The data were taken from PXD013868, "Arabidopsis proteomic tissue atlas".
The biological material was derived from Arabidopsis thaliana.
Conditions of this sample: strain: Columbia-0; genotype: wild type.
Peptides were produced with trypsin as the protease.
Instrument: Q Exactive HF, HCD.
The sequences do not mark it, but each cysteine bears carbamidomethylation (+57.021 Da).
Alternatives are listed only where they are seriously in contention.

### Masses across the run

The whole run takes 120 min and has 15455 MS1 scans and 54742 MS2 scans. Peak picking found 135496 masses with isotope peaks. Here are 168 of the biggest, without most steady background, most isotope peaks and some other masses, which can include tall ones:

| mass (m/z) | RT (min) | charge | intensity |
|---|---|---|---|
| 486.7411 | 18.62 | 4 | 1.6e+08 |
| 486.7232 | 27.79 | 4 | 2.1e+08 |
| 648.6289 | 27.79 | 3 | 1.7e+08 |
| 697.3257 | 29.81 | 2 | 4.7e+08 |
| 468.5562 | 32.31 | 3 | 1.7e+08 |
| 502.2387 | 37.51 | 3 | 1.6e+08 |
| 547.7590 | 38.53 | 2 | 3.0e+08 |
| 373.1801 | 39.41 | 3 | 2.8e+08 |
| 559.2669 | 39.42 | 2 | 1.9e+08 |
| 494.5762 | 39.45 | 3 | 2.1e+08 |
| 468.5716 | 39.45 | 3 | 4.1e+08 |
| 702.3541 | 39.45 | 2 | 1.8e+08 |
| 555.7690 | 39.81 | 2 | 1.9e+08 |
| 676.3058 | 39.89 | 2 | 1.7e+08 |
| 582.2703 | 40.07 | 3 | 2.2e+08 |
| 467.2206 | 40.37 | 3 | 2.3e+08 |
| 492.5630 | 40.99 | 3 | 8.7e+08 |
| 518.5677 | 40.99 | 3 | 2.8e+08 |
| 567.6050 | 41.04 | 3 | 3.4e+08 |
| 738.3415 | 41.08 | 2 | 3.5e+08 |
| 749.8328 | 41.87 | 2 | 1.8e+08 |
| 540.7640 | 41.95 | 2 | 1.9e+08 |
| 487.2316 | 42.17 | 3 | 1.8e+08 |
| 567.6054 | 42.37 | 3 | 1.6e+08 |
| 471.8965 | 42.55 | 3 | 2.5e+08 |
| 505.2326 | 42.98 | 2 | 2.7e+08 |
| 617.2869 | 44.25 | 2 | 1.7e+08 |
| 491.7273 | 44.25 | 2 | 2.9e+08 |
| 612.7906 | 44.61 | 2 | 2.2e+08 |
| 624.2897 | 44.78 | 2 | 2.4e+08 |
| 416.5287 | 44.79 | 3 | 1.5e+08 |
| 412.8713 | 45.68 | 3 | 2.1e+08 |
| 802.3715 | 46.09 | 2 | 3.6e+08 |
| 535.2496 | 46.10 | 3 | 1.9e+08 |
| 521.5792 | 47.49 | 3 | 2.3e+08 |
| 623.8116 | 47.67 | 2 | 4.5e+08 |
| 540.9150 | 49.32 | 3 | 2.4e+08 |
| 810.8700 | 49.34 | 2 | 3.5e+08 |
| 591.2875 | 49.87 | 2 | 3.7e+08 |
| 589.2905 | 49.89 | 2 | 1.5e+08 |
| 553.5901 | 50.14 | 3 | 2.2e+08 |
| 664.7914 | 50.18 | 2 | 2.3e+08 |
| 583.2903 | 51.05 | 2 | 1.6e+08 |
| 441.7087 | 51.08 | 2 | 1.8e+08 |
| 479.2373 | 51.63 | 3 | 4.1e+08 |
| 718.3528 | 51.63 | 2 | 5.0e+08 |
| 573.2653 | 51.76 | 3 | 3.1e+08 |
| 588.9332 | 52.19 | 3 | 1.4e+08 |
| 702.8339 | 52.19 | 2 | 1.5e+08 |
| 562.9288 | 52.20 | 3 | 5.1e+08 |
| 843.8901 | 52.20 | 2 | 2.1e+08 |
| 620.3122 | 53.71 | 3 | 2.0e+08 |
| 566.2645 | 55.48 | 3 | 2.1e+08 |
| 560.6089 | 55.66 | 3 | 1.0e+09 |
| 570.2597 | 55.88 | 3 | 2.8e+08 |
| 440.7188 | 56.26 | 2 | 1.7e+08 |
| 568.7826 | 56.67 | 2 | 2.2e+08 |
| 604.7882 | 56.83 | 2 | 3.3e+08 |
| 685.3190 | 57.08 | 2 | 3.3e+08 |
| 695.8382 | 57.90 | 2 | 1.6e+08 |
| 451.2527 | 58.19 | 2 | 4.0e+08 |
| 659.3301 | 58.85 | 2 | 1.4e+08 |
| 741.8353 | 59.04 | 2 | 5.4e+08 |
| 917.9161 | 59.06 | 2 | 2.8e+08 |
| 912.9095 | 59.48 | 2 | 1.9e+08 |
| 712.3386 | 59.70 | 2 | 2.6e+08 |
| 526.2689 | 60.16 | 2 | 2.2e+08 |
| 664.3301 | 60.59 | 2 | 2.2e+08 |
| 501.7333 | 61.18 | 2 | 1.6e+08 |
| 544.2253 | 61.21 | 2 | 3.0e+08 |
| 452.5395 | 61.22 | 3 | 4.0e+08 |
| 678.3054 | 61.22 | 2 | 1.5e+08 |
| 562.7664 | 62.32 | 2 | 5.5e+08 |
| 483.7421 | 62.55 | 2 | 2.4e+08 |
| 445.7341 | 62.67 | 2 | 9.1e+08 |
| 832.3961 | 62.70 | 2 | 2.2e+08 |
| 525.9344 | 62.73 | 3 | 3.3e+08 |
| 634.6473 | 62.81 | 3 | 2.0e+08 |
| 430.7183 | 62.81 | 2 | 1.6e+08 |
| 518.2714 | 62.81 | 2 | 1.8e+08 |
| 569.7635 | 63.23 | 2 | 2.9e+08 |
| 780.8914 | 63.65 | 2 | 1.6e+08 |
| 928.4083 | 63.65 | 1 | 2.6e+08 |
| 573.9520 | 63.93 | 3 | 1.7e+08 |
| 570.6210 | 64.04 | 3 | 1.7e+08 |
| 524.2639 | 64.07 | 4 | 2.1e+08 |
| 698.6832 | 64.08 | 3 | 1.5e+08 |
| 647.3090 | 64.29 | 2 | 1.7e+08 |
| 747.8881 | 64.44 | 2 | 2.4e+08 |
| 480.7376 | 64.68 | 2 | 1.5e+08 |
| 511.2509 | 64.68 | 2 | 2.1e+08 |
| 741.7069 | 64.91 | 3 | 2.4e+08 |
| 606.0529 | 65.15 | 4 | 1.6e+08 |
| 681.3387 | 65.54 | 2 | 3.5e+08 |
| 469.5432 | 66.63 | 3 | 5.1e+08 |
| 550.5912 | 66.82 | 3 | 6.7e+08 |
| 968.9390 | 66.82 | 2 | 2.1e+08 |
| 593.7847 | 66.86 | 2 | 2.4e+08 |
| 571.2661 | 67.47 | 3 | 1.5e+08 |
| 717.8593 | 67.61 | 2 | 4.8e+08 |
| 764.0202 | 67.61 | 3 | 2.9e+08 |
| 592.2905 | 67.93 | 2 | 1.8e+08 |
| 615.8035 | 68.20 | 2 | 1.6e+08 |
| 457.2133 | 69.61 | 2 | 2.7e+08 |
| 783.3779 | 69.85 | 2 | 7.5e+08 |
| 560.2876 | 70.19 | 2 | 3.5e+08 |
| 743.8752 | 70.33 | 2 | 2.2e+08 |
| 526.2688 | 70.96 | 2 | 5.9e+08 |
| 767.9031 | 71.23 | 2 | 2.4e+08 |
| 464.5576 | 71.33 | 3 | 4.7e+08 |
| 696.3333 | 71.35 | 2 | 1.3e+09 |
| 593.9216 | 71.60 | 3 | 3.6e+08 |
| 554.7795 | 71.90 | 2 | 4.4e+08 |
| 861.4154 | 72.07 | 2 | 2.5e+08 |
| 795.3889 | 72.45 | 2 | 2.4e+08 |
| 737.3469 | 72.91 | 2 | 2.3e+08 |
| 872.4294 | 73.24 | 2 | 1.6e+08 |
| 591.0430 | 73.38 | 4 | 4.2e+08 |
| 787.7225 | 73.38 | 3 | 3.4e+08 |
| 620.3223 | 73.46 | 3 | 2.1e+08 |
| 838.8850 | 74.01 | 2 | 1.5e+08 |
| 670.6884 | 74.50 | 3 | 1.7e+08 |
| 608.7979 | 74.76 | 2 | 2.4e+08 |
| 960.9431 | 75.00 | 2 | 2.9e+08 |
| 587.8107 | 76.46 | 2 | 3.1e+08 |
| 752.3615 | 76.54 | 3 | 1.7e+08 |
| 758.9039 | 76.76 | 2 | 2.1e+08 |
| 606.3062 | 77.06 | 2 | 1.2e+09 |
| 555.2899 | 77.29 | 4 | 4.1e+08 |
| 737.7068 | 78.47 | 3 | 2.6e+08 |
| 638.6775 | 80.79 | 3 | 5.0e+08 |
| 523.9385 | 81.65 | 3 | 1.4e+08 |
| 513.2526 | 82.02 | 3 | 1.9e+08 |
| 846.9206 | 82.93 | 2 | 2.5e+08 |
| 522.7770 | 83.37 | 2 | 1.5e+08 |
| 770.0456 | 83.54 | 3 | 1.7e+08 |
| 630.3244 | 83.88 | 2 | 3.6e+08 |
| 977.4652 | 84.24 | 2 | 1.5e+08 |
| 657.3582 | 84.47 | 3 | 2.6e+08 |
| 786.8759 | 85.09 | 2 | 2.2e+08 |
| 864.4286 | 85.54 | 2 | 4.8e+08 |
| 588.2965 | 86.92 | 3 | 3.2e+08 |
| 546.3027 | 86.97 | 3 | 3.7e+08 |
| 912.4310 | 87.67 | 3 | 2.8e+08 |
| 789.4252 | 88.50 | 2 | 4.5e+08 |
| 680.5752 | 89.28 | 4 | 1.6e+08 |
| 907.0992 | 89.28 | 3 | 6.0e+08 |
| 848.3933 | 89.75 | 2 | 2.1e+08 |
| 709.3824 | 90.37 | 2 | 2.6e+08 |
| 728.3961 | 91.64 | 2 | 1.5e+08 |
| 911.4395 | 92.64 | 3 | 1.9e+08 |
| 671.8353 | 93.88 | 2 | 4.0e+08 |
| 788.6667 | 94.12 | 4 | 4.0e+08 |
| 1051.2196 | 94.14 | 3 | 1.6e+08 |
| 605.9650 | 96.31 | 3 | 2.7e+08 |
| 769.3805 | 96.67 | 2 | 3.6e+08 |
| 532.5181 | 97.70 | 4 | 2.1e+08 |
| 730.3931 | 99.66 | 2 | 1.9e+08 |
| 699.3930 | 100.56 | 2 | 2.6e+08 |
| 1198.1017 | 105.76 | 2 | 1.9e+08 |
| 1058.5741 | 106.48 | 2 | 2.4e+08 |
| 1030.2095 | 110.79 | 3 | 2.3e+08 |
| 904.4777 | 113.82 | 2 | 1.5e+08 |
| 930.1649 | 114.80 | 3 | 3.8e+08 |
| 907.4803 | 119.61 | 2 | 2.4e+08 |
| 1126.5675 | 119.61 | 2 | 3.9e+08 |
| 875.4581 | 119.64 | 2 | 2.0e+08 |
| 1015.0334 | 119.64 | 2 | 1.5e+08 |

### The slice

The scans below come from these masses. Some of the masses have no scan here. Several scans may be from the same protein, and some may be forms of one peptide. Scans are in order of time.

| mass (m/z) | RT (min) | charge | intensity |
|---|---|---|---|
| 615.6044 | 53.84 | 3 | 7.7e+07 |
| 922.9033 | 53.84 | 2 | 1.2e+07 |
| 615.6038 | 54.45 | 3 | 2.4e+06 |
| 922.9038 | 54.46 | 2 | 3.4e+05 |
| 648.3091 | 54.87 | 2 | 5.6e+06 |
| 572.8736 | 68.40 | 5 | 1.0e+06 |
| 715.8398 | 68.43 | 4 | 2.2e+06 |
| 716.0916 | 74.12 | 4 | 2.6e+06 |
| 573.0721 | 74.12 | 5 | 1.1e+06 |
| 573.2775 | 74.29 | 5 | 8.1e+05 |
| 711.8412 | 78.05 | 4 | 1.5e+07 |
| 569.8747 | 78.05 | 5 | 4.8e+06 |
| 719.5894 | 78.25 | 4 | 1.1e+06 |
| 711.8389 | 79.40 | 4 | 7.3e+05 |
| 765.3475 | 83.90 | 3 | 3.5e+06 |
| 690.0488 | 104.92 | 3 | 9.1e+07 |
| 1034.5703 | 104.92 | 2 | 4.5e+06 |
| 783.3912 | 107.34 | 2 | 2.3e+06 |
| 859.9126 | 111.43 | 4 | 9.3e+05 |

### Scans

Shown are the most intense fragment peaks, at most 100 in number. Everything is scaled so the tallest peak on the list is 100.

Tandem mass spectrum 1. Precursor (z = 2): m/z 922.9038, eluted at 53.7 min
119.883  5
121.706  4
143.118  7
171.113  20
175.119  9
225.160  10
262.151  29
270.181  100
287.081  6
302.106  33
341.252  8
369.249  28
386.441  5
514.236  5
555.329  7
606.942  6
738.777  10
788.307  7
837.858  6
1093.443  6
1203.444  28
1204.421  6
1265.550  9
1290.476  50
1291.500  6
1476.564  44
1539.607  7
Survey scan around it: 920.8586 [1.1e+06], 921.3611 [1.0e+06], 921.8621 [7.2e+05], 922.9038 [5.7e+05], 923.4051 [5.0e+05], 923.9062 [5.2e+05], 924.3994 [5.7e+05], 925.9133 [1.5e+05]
Annotation: {"y_1": 175.119, "y_2": 262.151, "y_4": 514.236, "y_10": 1203.444, "y_11": 1290.476, "y_12": 1476.564, "y_12^2": 738.777, "b_2": 171.113, "b_3": 270.181, "b_4": 369.249, "b_5": 555.329, "a_2": 143.118, "a_4": 341.252}
Rank 1: GIVVWSGNDDQCHDSR - 0.99
Source protein: 4-hydroxy-tetrahydrodipicolinate synthase 1, chloroplastic (DHDPS1, Q9LZX6)

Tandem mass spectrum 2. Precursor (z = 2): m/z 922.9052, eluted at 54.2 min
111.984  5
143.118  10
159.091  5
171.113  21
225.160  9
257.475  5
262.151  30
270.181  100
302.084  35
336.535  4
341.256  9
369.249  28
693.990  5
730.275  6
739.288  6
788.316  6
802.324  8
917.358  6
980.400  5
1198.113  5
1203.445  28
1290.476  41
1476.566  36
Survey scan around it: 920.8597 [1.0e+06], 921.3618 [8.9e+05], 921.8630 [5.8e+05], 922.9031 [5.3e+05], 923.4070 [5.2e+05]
Same precursor as scan 1. The peaks in common include that scan's b_2, b_3, b_4, y_2, y_10, y_11 and y_12.
Annotation: {"y_2": 262.151, "y_6": 802.324, "y_7": 917.358, "y_10": 1203.445, "y_11": 1290.476, "y_12": 1476.566, "y_13^2": 788.316, "b_2": 171.113, "b_3": 270.181, "b_4": 369.249, "y_12-NH3^2": 730.275, "a_2": 143.118, "a_4": 341.256, "imm W": 159.091}
Rank 1: GIVVWSGNDDQCHDSR - 0.99
Source protein: 4-hydroxy-tetrahydrodipicolinate synthase 1, chloroplastic (DHDPS1, Q9LZX6)

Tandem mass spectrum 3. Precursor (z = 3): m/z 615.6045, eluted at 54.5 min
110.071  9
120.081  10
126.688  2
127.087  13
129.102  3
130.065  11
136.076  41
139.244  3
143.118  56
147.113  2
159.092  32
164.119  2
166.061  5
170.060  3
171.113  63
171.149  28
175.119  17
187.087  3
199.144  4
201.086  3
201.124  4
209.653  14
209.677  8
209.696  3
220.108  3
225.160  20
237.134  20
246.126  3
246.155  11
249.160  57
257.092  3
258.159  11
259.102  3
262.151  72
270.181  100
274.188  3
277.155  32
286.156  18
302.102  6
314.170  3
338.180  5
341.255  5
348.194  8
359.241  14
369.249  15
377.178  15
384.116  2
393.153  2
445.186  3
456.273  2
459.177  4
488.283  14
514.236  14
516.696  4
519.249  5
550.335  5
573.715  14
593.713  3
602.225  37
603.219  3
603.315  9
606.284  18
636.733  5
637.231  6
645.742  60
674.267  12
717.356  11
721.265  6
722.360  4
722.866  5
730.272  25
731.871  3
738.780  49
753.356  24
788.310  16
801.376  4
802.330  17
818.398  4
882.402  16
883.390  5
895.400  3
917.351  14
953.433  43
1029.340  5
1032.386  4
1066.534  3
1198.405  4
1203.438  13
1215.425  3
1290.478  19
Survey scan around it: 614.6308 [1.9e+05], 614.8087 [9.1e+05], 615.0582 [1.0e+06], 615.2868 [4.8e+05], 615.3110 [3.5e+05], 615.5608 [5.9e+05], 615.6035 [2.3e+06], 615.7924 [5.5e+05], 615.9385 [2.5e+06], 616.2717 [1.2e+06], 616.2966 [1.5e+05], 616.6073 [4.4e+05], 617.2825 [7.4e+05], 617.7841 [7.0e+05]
Same neutral mass as scan 1, at another charge. Shared peaks include that scan's b_3, b_4, y_1, y_2, y_4, y_10, y_11 and y_12^2.
Annotation: {"y_1": 175.119, "y_2": 262.151, "y_3": 377.178, "y_4": 514.236, "y_5": 674.267, "y_6": 802.330, "y_7": 917.351, "y_7^2": 459.177, "y_8": 1032.386, "y_8^2": 516.696, "y_9^2": 573.715, "y_10": 1203.438, "y_10^2": 602.225, "y_11": 1290.478, "y_11^2": 645.742, "y_12^2": 738.780, "y_13^2": 788.310, "b_2": 171.113, "b_3": 270.181, "b_4": 369.249, "y_6-NH3^2": 393.153, "y_10-NH3^2": 593.713, "y_11-H2O^2": 636.733, "y_11-NH3^2": 637.231, "y_12-NH3^2": 730.272, "a_2": 143.118, "a_4": 341.255, "VV-CO internal": 171.149, "VV internal": 199.144, "VW-CO internal": 258.159, "SGN internal": 259.102, "VW internal": 286.156, "imm H": 110.071, "imm W": 159.092}
Rank 1: GIVVWSGNDDQCHDSR - 0.99
Source protein: 4-hydroxy-tetrahydrodipicolinate synthase 1, chloroplastic (DHDPS1, Q9LZX6)

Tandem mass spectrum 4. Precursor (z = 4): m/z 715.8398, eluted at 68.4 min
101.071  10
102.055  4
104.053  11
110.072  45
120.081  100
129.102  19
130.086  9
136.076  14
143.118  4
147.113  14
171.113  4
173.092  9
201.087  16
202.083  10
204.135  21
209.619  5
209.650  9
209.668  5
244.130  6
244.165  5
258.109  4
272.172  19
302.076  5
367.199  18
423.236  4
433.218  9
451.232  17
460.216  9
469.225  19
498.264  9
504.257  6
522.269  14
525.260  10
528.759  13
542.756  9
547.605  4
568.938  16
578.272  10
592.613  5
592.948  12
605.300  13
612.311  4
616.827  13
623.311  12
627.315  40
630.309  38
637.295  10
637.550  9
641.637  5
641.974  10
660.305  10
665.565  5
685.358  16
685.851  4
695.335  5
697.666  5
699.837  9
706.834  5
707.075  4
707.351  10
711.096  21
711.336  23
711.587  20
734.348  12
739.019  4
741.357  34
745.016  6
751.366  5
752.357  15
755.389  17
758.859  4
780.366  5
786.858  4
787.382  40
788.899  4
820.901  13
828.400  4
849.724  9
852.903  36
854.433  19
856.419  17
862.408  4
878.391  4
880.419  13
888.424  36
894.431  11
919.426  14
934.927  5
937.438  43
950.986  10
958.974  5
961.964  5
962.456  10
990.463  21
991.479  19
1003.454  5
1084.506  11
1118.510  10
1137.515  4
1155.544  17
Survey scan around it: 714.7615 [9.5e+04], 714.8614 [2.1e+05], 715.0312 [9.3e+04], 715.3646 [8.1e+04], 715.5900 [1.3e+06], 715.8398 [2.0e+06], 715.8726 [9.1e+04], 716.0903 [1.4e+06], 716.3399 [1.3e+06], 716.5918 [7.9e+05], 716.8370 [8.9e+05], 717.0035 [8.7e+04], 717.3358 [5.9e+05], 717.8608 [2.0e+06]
Annotation: {"y_1": 147.113, "y_2": 204.135, "y_3": 367.199, "y_5": 627.315, "y_6": 741.357, "y_7": 854.433, "y_11^2": 616.827, "y_12^2": 685.358, "y_14^2": 787.382, "y_14^3": 525.260, "y_15^2": 852.903, "y_15^3": 568.938, "y_16^2": 888.424, "y_16^3": 592.613, "y_17^2": 961.964, "y_17^3": 641.637, "y_18^2": 990.463, "y_23^4": 637.295, "b_2": 201.087, "b_4": 451.232, "b_5": 522.269, "b_6": 623.311, "b_7": 752.357, "b_8": 880.419, "b_9": 937.438, "b_9^2": 469.225, "b_10": 1084.506, "b_10^2": 542.756, "b_11": 1155.544, "b_11^2": 578.272, "b_17^2": 878.391, "b_18^2": 934.927, "b_19^2": 1003.454, "b_21^3": 745.016, "y_1-H2O": 129.102, "y_1-NH3": 130.086, "y_14-CH4SO^2": 755.389, "y_15-CH4SO^2": 820.901, "y_16-CH4SO^2": 856.419, "b_4-H2O": 433.218, "b_5-H2O": 504.257, "b_6-H2O": 605.300, "b_7-H2O": 734.348, "b_8-H2O": 862.408, "b_9-H2O": 919.426, "b_9-H2O^2": 460.216, "a_1": 102.055, "a_2": 173.092, "a_4": 423.236, "prec-H2O^4": 711.096, "prec-NH3^4": 711.336, "EQ internal": 258.109, "imm Q": 101.071, "imm M": 104.053, "imm H": 110.072, "imm F": 120.081, "imm Y": 136.076, "y_16^3 isotope": 592.948, "y_23^4 isotope": 637.550, "y_17^3 isotope": 641.974, "prec-NH3^4 isotope": 711.587}
Rank 1: EAIHATEQGFAMGM[Oxidation]HGALHINPYYGK selected as M+1 - 0.98
Source protein: 4-hydroxy-tetrahydrodipicolinate synthase 1, chloroplastic (DHDPS1, Q9LZX6)

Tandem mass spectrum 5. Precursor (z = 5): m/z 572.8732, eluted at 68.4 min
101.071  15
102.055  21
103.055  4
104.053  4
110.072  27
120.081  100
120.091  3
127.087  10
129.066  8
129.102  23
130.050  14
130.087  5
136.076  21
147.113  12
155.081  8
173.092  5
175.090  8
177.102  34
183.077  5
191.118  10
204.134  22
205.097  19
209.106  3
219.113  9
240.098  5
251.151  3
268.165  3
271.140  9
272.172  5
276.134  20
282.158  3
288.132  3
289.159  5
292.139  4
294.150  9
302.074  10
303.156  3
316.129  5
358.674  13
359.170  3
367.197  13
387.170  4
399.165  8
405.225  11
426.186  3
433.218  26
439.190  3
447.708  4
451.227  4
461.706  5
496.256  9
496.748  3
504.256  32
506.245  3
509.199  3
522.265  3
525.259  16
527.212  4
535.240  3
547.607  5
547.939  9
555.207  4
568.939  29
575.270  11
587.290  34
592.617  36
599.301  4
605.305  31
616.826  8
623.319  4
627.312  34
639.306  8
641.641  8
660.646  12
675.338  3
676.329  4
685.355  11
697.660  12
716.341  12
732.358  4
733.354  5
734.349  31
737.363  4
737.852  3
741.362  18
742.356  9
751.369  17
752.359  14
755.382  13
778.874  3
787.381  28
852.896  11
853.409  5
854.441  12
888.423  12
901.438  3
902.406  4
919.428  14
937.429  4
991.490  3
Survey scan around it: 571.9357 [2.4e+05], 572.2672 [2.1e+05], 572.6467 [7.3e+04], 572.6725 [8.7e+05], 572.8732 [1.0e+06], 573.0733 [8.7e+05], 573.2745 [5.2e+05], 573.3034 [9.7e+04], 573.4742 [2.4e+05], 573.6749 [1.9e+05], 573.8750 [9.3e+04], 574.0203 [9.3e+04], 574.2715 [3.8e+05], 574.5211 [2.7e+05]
Annotation: {"y_1": 147.113, "y_2": 204.134, "y_3": 367.197, "y_5": 627.312, "y_6": 741.362, "y_7": 854.441, "y_8": 991.490, "y_8^2": 496.256, "y_11^2": 616.826, "y_12^2": 685.355, "y_13^3": 506.245, "y_14^2": 787.381, "y_14^3": 525.259, "y_15^2": 852.896, "y_15^3": 568.939, "y_16^2": 888.423, "y_16^3": 592.617, "y_17^3": 641.641, "y_18^3": 660.646, "b_4": 451.227, "b_5": 522.265, "b_6": 623.319, "b_7": 752.359, "b_9": 937.429, "y_1-H2O": 129.102, "y_1-NH3": 130.087, "y_14-CH4SO^2": 755.382, "y_14-NH3^2": 778.874, "b_2-H2O": 183.077, "b_4-H2O": 433.218, "b_5-H2O": 504.256, "b_6-H2O": 605.305, "b_6-H2O^2": 303.156, "b_7-H2O": 734.349, "b_9-H2O": 919.428, "a_1": 102.055, "a_2": 173.092, "GA internal": 129.066, "GF-CO internal": 177.102, "FA-CO internal": 191.118, "GF internal": 205.097, "FA internal": 219.113, "IH internal": 251.151, "GFA internal": 276.134, "HATE internal": 439.190, "imm Q": 101.071, "imm M": 104.053, "imm H": 110.072, "imm F": 120.081, "imm Y": 136.076}
Rank 1: EAIHATEQGFAMGM[Oxidation]HGALHINPYYGK selected as M+1 - 0.90; else EAIHATEQGFAM[Oxidation]GMHGALHINPYYGK selected as M+1 - 0.10
The peaks do not settle the modification site.
Source protein: 4-hydroxy-tetrahydrodipicolinate synthase 1, chloroplastic (DHDPS1, Q9LZX6)

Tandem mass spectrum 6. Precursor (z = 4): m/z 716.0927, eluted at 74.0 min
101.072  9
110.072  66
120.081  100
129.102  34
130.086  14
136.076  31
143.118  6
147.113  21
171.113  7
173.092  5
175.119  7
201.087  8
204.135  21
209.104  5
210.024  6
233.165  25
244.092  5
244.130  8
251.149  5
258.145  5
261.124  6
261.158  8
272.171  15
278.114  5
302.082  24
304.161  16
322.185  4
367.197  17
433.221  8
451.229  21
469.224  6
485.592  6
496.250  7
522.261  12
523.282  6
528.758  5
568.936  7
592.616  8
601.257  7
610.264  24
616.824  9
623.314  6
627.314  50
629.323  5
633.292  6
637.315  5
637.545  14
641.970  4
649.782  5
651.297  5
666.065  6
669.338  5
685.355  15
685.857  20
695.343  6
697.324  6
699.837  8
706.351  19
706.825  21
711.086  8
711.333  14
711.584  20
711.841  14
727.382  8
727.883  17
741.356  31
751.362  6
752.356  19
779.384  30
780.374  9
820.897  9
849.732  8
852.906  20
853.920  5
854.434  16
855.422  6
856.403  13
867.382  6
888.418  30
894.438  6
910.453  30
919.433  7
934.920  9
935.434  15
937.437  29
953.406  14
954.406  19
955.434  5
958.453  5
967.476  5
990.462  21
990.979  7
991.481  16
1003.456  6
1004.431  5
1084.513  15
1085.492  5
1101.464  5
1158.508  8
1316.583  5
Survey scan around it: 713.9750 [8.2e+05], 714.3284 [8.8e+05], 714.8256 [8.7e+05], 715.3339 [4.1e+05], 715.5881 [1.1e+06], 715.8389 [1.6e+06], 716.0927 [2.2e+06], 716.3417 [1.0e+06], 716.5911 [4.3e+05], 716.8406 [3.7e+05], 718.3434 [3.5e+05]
Annotation: {"y_1": 147.113, "y_2": 204.135, "y_3": 367.197, "y_5": 627.314, "y_6": 741.356, "y_7": 854.434, "y_8^2": 496.250, "y_11^2": 616.824, "y_12^2": 685.355, "y_14^2": 779.384, "y_15^2": 852.906, "y_15^3": 568.936, "y_16^2": 888.418, "y_16^3": 592.616, "y_18^2": 990.462, "b_2": 201.087, "b_4": 451.229, "b_5": 522.261, "b_6": 623.314, "b_7": 752.356, "b_9": 937.437, "b_9^2": 469.224, "b_10": 1084.513, "b_18^2": 934.920, "b_19^2": 1003.456, "y_1-H2O": 129.102, "y_1-NH3": 130.086, "y_15-CH4SO^2": 820.897, "b_4-H2O": 433.221, "b_9-H2O": 919.433, "a_2": 173.092, "prec-H2O^4": 711.086, "prec-NH3^4": 711.333, "HA internal": 209.104, "IH internal": 251.149, "PY internal": 261.124, "AIH internal": 322.185, "imm Q": 101.072, "imm H": 110.072, "imm F": 120.081, "imm Y": 136.076, "y_12^2 isotope": 685.857, "prec-NH3^4 isotope": 711.584, "prec-NH3^4 2nd isotope": 711.841}
Rank 1: EAIHATEQGFAM[Oxidation]GMHGALHINPYYGK selected as M+2 - 0.95; else EAIHATEQGFAMGM[Oxidation]HGALHINPYYGK selected as M+2 - 0.05
The peaks do not settle the modification site.
Source protein: 4-hydroxy-tetrahydrodipicolinate synthase 1, chloroplastic (DHDPS1, Q9LZX6)

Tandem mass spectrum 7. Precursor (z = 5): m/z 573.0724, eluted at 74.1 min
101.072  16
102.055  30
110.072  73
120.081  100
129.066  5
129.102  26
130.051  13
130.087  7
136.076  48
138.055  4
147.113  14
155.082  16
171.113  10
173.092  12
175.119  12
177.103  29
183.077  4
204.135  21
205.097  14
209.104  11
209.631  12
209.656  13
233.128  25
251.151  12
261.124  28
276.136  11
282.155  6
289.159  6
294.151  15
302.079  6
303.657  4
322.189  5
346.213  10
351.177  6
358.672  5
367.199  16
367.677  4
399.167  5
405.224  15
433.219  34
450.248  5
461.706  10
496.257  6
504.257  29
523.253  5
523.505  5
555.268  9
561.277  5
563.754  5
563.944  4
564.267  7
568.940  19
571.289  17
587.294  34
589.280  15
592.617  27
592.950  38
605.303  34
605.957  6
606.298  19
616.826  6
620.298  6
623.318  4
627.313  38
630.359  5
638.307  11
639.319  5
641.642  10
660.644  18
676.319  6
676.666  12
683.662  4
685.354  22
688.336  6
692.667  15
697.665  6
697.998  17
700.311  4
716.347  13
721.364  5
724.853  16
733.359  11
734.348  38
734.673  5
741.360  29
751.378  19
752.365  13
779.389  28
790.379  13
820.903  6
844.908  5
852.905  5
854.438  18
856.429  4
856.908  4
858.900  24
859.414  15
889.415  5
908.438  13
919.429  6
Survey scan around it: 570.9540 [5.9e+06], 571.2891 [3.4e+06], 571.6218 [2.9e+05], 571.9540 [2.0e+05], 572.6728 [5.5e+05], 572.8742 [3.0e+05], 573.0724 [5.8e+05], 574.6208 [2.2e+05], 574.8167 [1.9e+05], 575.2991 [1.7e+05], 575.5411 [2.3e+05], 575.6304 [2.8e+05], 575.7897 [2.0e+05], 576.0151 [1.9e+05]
Annotation: {"y_1": 147.113, "y_2": 204.135, "y_3": 367.199, "y_5": 627.313, "y_6": 741.360, "y_7": 854.438, "y_8^2": 496.257, "y_11^2": 616.826, "y_12^2": 685.354, "y_14^2": 779.389, "y_15^2": 852.905, "y_15^3": 568.940, "y_16^3": 592.617, "y_17^3": 641.642, "y_18^3": 660.644, "b_6": 623.318, "b_7": 752.365, "y_1-H2O": 129.102, "y_1-NH3": 130.087, "y_15-CH4SO^2": 820.903, "b_2-H2O": 183.077, "b_4-H2O": 433.219, "b_5-H2O": 504.257, "b_6-H2O": 605.303, "b_7-H2O": 734.348, "b_7-H2O^2": 367.677, "b_9-H2O": 919.429, "a_1": 102.055, "a_2": 173.092, "GA internal": 129.066, "GF-CO internal": 177.103, "GF internal": 205.097, "HA internal": 209.104, "PY-CO internal": 233.128, "IH internal": 251.151, "PY internal": 261.124, "GFA internal": 276.136, "AIH internal": 322.189, "imm Q": 101.072, "imm H": 110.072, "imm F": 120.081, "imm Y": 136.076, "y_16^3 isotope": 592.950}
Rank 1: EAIHATEQGFAM[Oxidation]GMHGALHINPYYGK selected as M+2 - 0.90; else EAIHATEQGFAMGM[Oxidation]HGALHINPYYGK selected as M+2 - 0.05
The peaks do not settle the modification site.
Source protein: 4-hydroxy-tetrahydrodipicolinate synthase 1, chloroplastic (DHDPS1, Q9LZX6)

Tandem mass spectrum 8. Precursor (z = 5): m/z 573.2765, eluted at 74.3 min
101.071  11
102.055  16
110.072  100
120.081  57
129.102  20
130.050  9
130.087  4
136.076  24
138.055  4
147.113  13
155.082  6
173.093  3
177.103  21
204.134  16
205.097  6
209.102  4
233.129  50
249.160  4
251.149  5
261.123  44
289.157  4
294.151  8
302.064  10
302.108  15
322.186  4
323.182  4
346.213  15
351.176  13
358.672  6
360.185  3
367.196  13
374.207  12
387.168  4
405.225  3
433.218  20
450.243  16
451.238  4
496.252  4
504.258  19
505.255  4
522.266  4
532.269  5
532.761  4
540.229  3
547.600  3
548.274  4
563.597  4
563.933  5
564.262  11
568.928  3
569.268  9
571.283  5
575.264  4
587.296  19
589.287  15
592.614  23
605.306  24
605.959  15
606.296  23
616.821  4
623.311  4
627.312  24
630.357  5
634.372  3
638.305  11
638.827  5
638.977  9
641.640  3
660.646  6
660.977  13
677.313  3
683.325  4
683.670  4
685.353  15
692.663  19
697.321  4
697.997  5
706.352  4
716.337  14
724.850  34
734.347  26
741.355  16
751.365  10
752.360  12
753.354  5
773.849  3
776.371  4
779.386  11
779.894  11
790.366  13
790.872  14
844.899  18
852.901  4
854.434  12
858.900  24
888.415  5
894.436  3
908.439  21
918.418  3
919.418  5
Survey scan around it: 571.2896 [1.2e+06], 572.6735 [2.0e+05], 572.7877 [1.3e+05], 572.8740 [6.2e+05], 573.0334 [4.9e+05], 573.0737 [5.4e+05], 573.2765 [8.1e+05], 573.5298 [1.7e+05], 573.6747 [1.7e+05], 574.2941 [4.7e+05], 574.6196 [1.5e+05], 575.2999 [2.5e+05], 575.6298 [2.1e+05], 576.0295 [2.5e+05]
Annotation: {"y_1": 147.113, "y_2": 204.134, "y_3": 367.196, "y_5": 627.312, "y_6": 741.355, "y_7": 854.434, "y_8^2": 496.252, "y_11^2": 616.821, "y_12^2": 685.353, "y_14^2": 779.386, "y_15^2": 852.901, "y_15^3": 568.928, "y_16^2": 888.415, "y_16^3": 592.614, "y_17^3": 641.640, "y_18^3": 660.646, "b_5": 522.266, "b_6": 623.311, "b_7": 752.360, "y_1-H2O": 129.102, "y_1-NH3": 130.087, "b_4-H2O": 433.218, "b_5-H2O": 504.258, "b_6-H2O": 605.306, "b_7-H2O": 734.347, "b_9-H2O": 919.418, "a_1": 102.055, "a_2": 173.093, "prec-NH3^5": 569.268, "GF-CO internal": 177.103, "GF internal": 205.097, "HA internal": 209.102, "PY-CO internal": 233.129, "IH internal": 251.149, "PY internal": 261.123, "AIH internal": 322.186, "imm Q": 101.071, "imm H": 110.072, "imm F": 120.081, "imm Y": 136.076, "y_18^3 isotope": 660.977, "y_14^2 isotope": 779.894}
Rank 1: EAIHATEQGFAM[Oxidation]GMHGALHINPYYGK selected as M+3 - 0.95; else EAIHATEQGFAMGM[Oxidation]HGALHINPYYGK selected as M+3 - 0.05
The peaks do not settle the modification site.
Source protein: 4-hydroxy-tetrahydrodipicolinate synthase 1, chloroplastic (DHDPS1, Q9LZX6)

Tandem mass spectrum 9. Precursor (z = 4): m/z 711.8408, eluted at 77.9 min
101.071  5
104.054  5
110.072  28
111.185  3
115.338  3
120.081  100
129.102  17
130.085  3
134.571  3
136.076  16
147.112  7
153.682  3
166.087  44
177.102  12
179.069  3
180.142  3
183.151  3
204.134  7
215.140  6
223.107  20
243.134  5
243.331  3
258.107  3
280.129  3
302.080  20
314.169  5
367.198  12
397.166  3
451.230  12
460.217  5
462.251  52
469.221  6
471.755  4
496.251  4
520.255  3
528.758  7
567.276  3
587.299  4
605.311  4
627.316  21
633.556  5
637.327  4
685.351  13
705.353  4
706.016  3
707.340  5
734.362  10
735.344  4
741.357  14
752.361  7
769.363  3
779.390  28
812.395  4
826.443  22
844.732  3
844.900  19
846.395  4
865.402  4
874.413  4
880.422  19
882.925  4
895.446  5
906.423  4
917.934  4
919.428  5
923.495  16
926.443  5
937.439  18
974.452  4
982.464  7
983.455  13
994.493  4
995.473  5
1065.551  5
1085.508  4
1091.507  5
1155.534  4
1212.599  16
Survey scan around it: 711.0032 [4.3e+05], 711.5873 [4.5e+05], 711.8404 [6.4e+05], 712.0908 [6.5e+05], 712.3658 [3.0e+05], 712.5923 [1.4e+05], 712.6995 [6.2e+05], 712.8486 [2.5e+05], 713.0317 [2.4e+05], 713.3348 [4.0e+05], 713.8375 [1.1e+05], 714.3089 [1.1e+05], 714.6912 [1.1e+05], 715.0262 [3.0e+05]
Annotation: {"y_1": 147.112, "y_2": 204.134, "y_3": 367.198, "y_5": 627.316, "y_6": 741.357, "y_8^2": 496.251, "y_12^2": 685.351, "y_14^2": 779.390, "y_15^2": 844.900, "y_18^2": 982.464, "b_3": 314.169, "b_4": 451.230, "b_7": 752.361, "b_8": 880.422, "b_9": 937.439, "b_9^2": 469.221, "b_11": 1155.534, "b_19^2": 995.473, "y_1-H2O": 129.102, "y_1-NH3": 130.085, "b_6-H2O": 605.311, "b_9-H2O": 919.428, "b_9-H2O^2": 460.217, "b_18-H2O^2": 917.934, "prec-NH3^4": 707.340, "EQ internal": 258.107, "MHGA internal": 397.166, "imm Q": 101.071, "imm M": 104.054, "imm H": 110.072, "imm F": 120.081, "imm Y": 136.076}
Rank 1: EAIHATEQGFAMGMHGALHINPYYGK selected as M+1 - 0.99
Source protein: 4-hydroxy-tetrahydrodipicolinate synthase 1, chloroplastic (DHDPS1, Q9LZX6)

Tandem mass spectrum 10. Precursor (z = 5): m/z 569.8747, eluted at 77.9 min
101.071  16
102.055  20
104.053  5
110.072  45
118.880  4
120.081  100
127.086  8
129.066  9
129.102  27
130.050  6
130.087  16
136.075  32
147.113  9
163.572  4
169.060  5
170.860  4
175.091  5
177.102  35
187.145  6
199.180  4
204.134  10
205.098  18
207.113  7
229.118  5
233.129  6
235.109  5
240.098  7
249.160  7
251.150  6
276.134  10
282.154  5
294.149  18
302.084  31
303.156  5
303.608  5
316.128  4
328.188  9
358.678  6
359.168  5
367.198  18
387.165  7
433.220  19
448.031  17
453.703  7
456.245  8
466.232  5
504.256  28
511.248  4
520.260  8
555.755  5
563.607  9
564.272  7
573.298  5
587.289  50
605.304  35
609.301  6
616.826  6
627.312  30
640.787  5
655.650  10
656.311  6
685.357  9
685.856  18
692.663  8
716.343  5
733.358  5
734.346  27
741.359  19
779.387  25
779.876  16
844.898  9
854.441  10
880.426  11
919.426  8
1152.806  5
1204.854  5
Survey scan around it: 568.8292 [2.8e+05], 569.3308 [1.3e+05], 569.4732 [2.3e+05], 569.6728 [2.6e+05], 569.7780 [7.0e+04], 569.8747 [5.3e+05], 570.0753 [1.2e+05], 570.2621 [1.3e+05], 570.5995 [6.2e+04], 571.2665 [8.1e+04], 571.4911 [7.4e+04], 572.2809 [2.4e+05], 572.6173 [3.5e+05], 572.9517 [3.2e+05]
Annotation: {"y_1": 147.113, "y_2": 204.134, "y_3": 367.198, "y_5": 627.312, "y_6": 741.359, "y_7": 854.441, "y_11^2": 616.826, "y_12^2": 685.357, "y_14^2": 779.387, "y_15^2": 844.898, "y_15^3": 563.607, "y_16^3": 587.289, "b_8": 880.426, "y_1-H2O": 129.102, "y_1-NH3": 130.087, "b_4-H2O": 433.220, "b_5-H2O": 504.256, "b_6-H2O": 605.304, "b_6-H2O^2": 303.156, "b_7-H2O": 734.346, "b_9-H2O": 919.426, "a_1": 102.055, "GA internal": 129.066, "GF-CO internal": 177.102, "GF internal": 205.098, "IH internal": 251.150, "GFA internal": 276.134, "imm Q": 101.071, "imm M": 104.053, "imm H": 110.072, "imm F": 120.081, "imm Y": 136.075, "y_12^2 isotope": 685.856}
Rank 1: EAIHATEQGFAMGMHGALHINPYYGK selected as M+2 - 0.90
Source protein: 4-hydroxy-tetrahydrodipicolinate synthase 1, chloroplastic (DHDPS1, Q9LZX6)

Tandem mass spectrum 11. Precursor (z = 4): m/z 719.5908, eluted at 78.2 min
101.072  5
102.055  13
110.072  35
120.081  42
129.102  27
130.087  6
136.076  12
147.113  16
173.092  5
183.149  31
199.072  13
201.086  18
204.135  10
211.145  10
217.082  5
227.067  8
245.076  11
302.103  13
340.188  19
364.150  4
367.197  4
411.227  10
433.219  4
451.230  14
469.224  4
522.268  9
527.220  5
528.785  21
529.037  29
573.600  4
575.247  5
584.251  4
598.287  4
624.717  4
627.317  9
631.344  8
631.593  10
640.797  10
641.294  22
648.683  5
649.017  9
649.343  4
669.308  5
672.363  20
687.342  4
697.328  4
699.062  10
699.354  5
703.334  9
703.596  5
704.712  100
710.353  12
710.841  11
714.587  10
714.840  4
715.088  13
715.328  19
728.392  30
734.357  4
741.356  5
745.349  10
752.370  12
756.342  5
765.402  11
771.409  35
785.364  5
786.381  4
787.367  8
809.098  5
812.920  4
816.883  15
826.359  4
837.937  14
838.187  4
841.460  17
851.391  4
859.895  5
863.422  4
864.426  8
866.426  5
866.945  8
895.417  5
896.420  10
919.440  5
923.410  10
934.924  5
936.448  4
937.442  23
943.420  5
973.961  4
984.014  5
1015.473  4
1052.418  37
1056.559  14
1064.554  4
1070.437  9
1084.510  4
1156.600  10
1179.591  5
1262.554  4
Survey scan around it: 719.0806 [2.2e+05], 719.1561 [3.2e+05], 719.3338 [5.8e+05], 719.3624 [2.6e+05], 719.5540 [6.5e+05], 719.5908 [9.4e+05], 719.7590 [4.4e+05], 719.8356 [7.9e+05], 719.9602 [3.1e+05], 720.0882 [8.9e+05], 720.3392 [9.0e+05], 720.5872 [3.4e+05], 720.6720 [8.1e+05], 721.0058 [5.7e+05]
Annotation: {"y_1": 147.113, "y_2": 204.135, "y_3": 367.197, "y_5": 627.317, "y_6": 741.356, "y_16^2": 896.420, "y_21^3": 785.364, "y_23^4": 641.294, "b_2": 201.086, "b_4": 451.230, "b_5": 522.268, "b_7": 752.370, "b_9": 937.442, "b_9^2": 469.224, "b_10": 1084.510, "y_1-H2O": 129.102, "y_1-NH3": 130.087, "y_16-CH4SO^2": 864.426, "b_4-H2O": 433.219, "b_7-H2O": 734.357, "b_9-H2O": 919.440, "a_1": 102.055, "a_2": 173.092, "prec-H2O^4": 715.088, "prec-NH3^4": 715.328, "imm Q": 101.072, "imm H": 110.072, "imm F": 120.081, "imm Y": 136.076}
Rank 1: EAIHATEQGFAM[Oxidation]GM[Oxidation]HGALHINPYYGK - 0.90
Source protein: 4-hydroxy-tetrahydrodipicolinate synthase 1, chloroplastic (DHDPS1, Q9LZX6)

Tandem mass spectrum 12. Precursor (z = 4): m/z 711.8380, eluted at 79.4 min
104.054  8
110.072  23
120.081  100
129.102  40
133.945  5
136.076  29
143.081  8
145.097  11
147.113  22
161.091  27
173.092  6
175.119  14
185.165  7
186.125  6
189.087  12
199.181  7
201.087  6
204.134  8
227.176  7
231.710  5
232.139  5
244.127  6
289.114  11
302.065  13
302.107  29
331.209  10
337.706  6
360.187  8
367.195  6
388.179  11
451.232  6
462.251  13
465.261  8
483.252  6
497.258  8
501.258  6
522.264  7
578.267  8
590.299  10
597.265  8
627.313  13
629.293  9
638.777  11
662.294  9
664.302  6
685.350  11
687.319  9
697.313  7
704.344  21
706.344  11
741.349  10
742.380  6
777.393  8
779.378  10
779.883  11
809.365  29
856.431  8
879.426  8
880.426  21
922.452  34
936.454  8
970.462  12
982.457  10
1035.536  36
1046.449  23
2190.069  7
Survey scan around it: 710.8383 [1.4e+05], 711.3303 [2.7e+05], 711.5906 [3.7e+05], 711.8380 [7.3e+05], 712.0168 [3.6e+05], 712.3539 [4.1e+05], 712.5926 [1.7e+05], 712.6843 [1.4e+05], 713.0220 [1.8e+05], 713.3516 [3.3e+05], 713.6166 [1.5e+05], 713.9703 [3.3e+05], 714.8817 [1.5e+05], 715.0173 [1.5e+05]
Annotation: {"y_1": 147.113, "y_2": 204.134, "y_3": 367.195, "y_5": 627.313, "y_6": 741.349, "y_12^2": 685.350, "y_14^2": 779.378, "y_18^2": 982.457, "b_2": 201.087, "b_4": 451.232, "b_5": 522.264, "b_8": 880.426, "b_11^2": 578.267, "y_1-H2O": 129.102, "a_2": 173.092, "imm M": 104.054, "imm H": 110.072, "imm F": 120.081, "imm Y": 136.076, "y_14^2 isotope": 779.883}
Rank 1: EAIHATEQGFAMGMHGALHINPYYGK selected as M+1 - 0.75; else EAIHATEQ[Deamidated]GFAMGMHGALHINPYYGK - 0.15
Deamidation and a 13C precursor both add about 1 Da.
Source protein: 4-hydroxy-tetrahydrodipicolinate synthase 1, chloroplastic (DHDPS1, Q9LZX6)

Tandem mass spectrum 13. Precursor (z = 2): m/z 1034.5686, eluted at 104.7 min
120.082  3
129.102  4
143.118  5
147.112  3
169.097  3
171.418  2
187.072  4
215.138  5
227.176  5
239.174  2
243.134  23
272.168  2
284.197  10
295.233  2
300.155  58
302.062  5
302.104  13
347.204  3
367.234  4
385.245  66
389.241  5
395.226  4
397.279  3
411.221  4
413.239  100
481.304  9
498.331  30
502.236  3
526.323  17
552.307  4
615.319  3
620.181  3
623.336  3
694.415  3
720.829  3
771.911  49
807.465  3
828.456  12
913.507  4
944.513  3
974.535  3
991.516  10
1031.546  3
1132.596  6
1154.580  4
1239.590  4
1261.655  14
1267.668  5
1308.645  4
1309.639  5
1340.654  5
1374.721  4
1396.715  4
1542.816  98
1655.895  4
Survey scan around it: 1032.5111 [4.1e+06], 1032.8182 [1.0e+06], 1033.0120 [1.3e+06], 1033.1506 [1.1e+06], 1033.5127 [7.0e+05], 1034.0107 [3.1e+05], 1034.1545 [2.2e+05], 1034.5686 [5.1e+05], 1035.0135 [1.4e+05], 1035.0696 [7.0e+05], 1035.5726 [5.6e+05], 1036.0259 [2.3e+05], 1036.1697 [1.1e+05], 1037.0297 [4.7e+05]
Annotation: {"y_1": 147.112, "y_3": 389.241, "y_4": 552.307, "y_5": 623.336, "y_7": 807.465, "y_8": 944.513, "y_9": 1031.546, "y_10": 1132.596, "y_12": 1374.721, "y_14": 1542.816, "y_14^2": 771.911, "y_15": 1655.895, "y_15^2": 828.456, "y_17^2": 913.507, "b_2": 243.134, "b_3": 300.155, "b_4": 413.239, "b_5": 526.323, "b_7": 694.415, "b_12": 1261.655, "y_1-H2O": 129.102, "b_4-H2O": 395.226, "a_2": 215.138, "a_4": 385.245, "a_5": 498.331, "PA internal": 169.097, "EG internal": 187.072, "II internal": 227.176, "GII internal": 284.197, "PALE internal": 411.221}
Rank 1: LEGIIPALETSHALAYLEK - 0.99
Source protein: Tryptophan synthase beta chain 1, chloroplastic (TSB1, P14671)

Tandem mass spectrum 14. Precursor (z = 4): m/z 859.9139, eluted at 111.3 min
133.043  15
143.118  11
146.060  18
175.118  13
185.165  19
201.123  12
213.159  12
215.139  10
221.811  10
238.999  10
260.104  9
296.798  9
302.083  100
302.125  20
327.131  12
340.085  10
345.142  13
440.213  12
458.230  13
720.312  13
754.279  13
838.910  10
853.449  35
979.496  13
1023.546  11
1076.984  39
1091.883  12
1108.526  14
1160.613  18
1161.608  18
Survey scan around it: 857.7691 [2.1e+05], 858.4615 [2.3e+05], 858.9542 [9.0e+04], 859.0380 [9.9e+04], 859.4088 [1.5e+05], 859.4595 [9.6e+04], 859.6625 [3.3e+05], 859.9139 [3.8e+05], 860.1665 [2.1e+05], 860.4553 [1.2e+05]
Annotation: {"y_1": 175.118, "y_8": 979.496, "y_9": 1108.526, "y_20^2": 1076.984, "b_8": 853.449, "b_10": 1023.546, "imm C(cam)": 133.043}
Rank 1: WGGKPDVLVACVGGGSNAM[Oxidation]GLFHEFVNDTEVR selected as M+2 - 0.60
Source protein: Tryptophan synthase beta chain 1, chloroplastic (TSB1, P14671), if the peptide is right

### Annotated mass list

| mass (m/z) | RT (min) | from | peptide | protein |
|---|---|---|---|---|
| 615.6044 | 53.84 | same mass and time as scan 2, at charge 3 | GIVVWSGNDDQCHDSR | DHDPS1 |
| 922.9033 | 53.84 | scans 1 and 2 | GIVVWSGNDDQCHDSR | DHDPS1 |
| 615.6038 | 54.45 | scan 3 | GIVVWSGNDDQCHDSR | DHDPS1 |
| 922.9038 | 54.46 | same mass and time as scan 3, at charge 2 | GIVVWSGNDDQCHDSR | DHDPS1 |
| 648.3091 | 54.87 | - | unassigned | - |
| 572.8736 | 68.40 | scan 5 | EAIHATEQGFAMGM[Oxidation]HGALHINPYYGK selected as M+1 (site uncertain) | DHDPS1 |
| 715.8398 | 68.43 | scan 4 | EAIHATEQGFAMGM[Oxidation]HGALHINPYYGK selected as M+1 | DHDPS1 |
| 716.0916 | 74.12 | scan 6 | EAIHATEQGFAM[Oxidation]GMHGALHINPYYGK selected as M+2 (site uncertain) | DHDPS1 |
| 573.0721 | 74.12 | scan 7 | EAIHATEQGFAM[Oxidation]GMHGALHINPYYGK selected as M+2 (site uncertain) | DHDPS1 |
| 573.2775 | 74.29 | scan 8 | EAIHATEQGFAM[Oxidation]GMHGALHINPYYGK selected as M+3 (site uncertain) | DHDPS1 |
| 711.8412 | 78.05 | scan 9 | EAIHATEQGFAMGMHGALHINPYYGK selected as M+1 | DHDPS1 |
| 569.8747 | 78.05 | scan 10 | EAIHATEQGFAMGMHGALHINPYYGK selected as M+2 | DHDPS1 |
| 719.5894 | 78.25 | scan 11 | EAIHATEQGFAM[Oxidation]GM[Oxidation]HGALHINPYYGK | DHDPS1 |
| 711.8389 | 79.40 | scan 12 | EAIHATEQGFAMGMHGALHINPYYGK selected as M+1 (uncertain) | DHDPS1 |
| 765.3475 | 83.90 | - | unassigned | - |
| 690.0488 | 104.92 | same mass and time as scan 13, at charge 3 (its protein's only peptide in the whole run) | LEGIIPALETSHALAYLEK | TSB1 (rests on one peptide) |
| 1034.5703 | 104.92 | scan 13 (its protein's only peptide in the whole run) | LEGIIPALETSHALAYLEK | TSB1 (rests on one peptide) |
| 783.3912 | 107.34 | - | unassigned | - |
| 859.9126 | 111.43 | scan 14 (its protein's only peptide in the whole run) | WGGKPDVLVACVGGGSNAM[Oxidation]GLFHEFVNDTEVR selected as M+2 (uncertain) | TSB1, if the peptide is right (rests on one peptide) |

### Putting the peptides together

- Scans 1, 2, 3, 4, 5, 6, 7, 8, 9, 10, 11 and 12: 2 peptides of 4-hydroxy-tetrahydrodipicolinate synthase 1, chloroplastic (DHDPS1, Q9LZX6). These scans cover residues 147-172 and 237-252 of its 365 residues.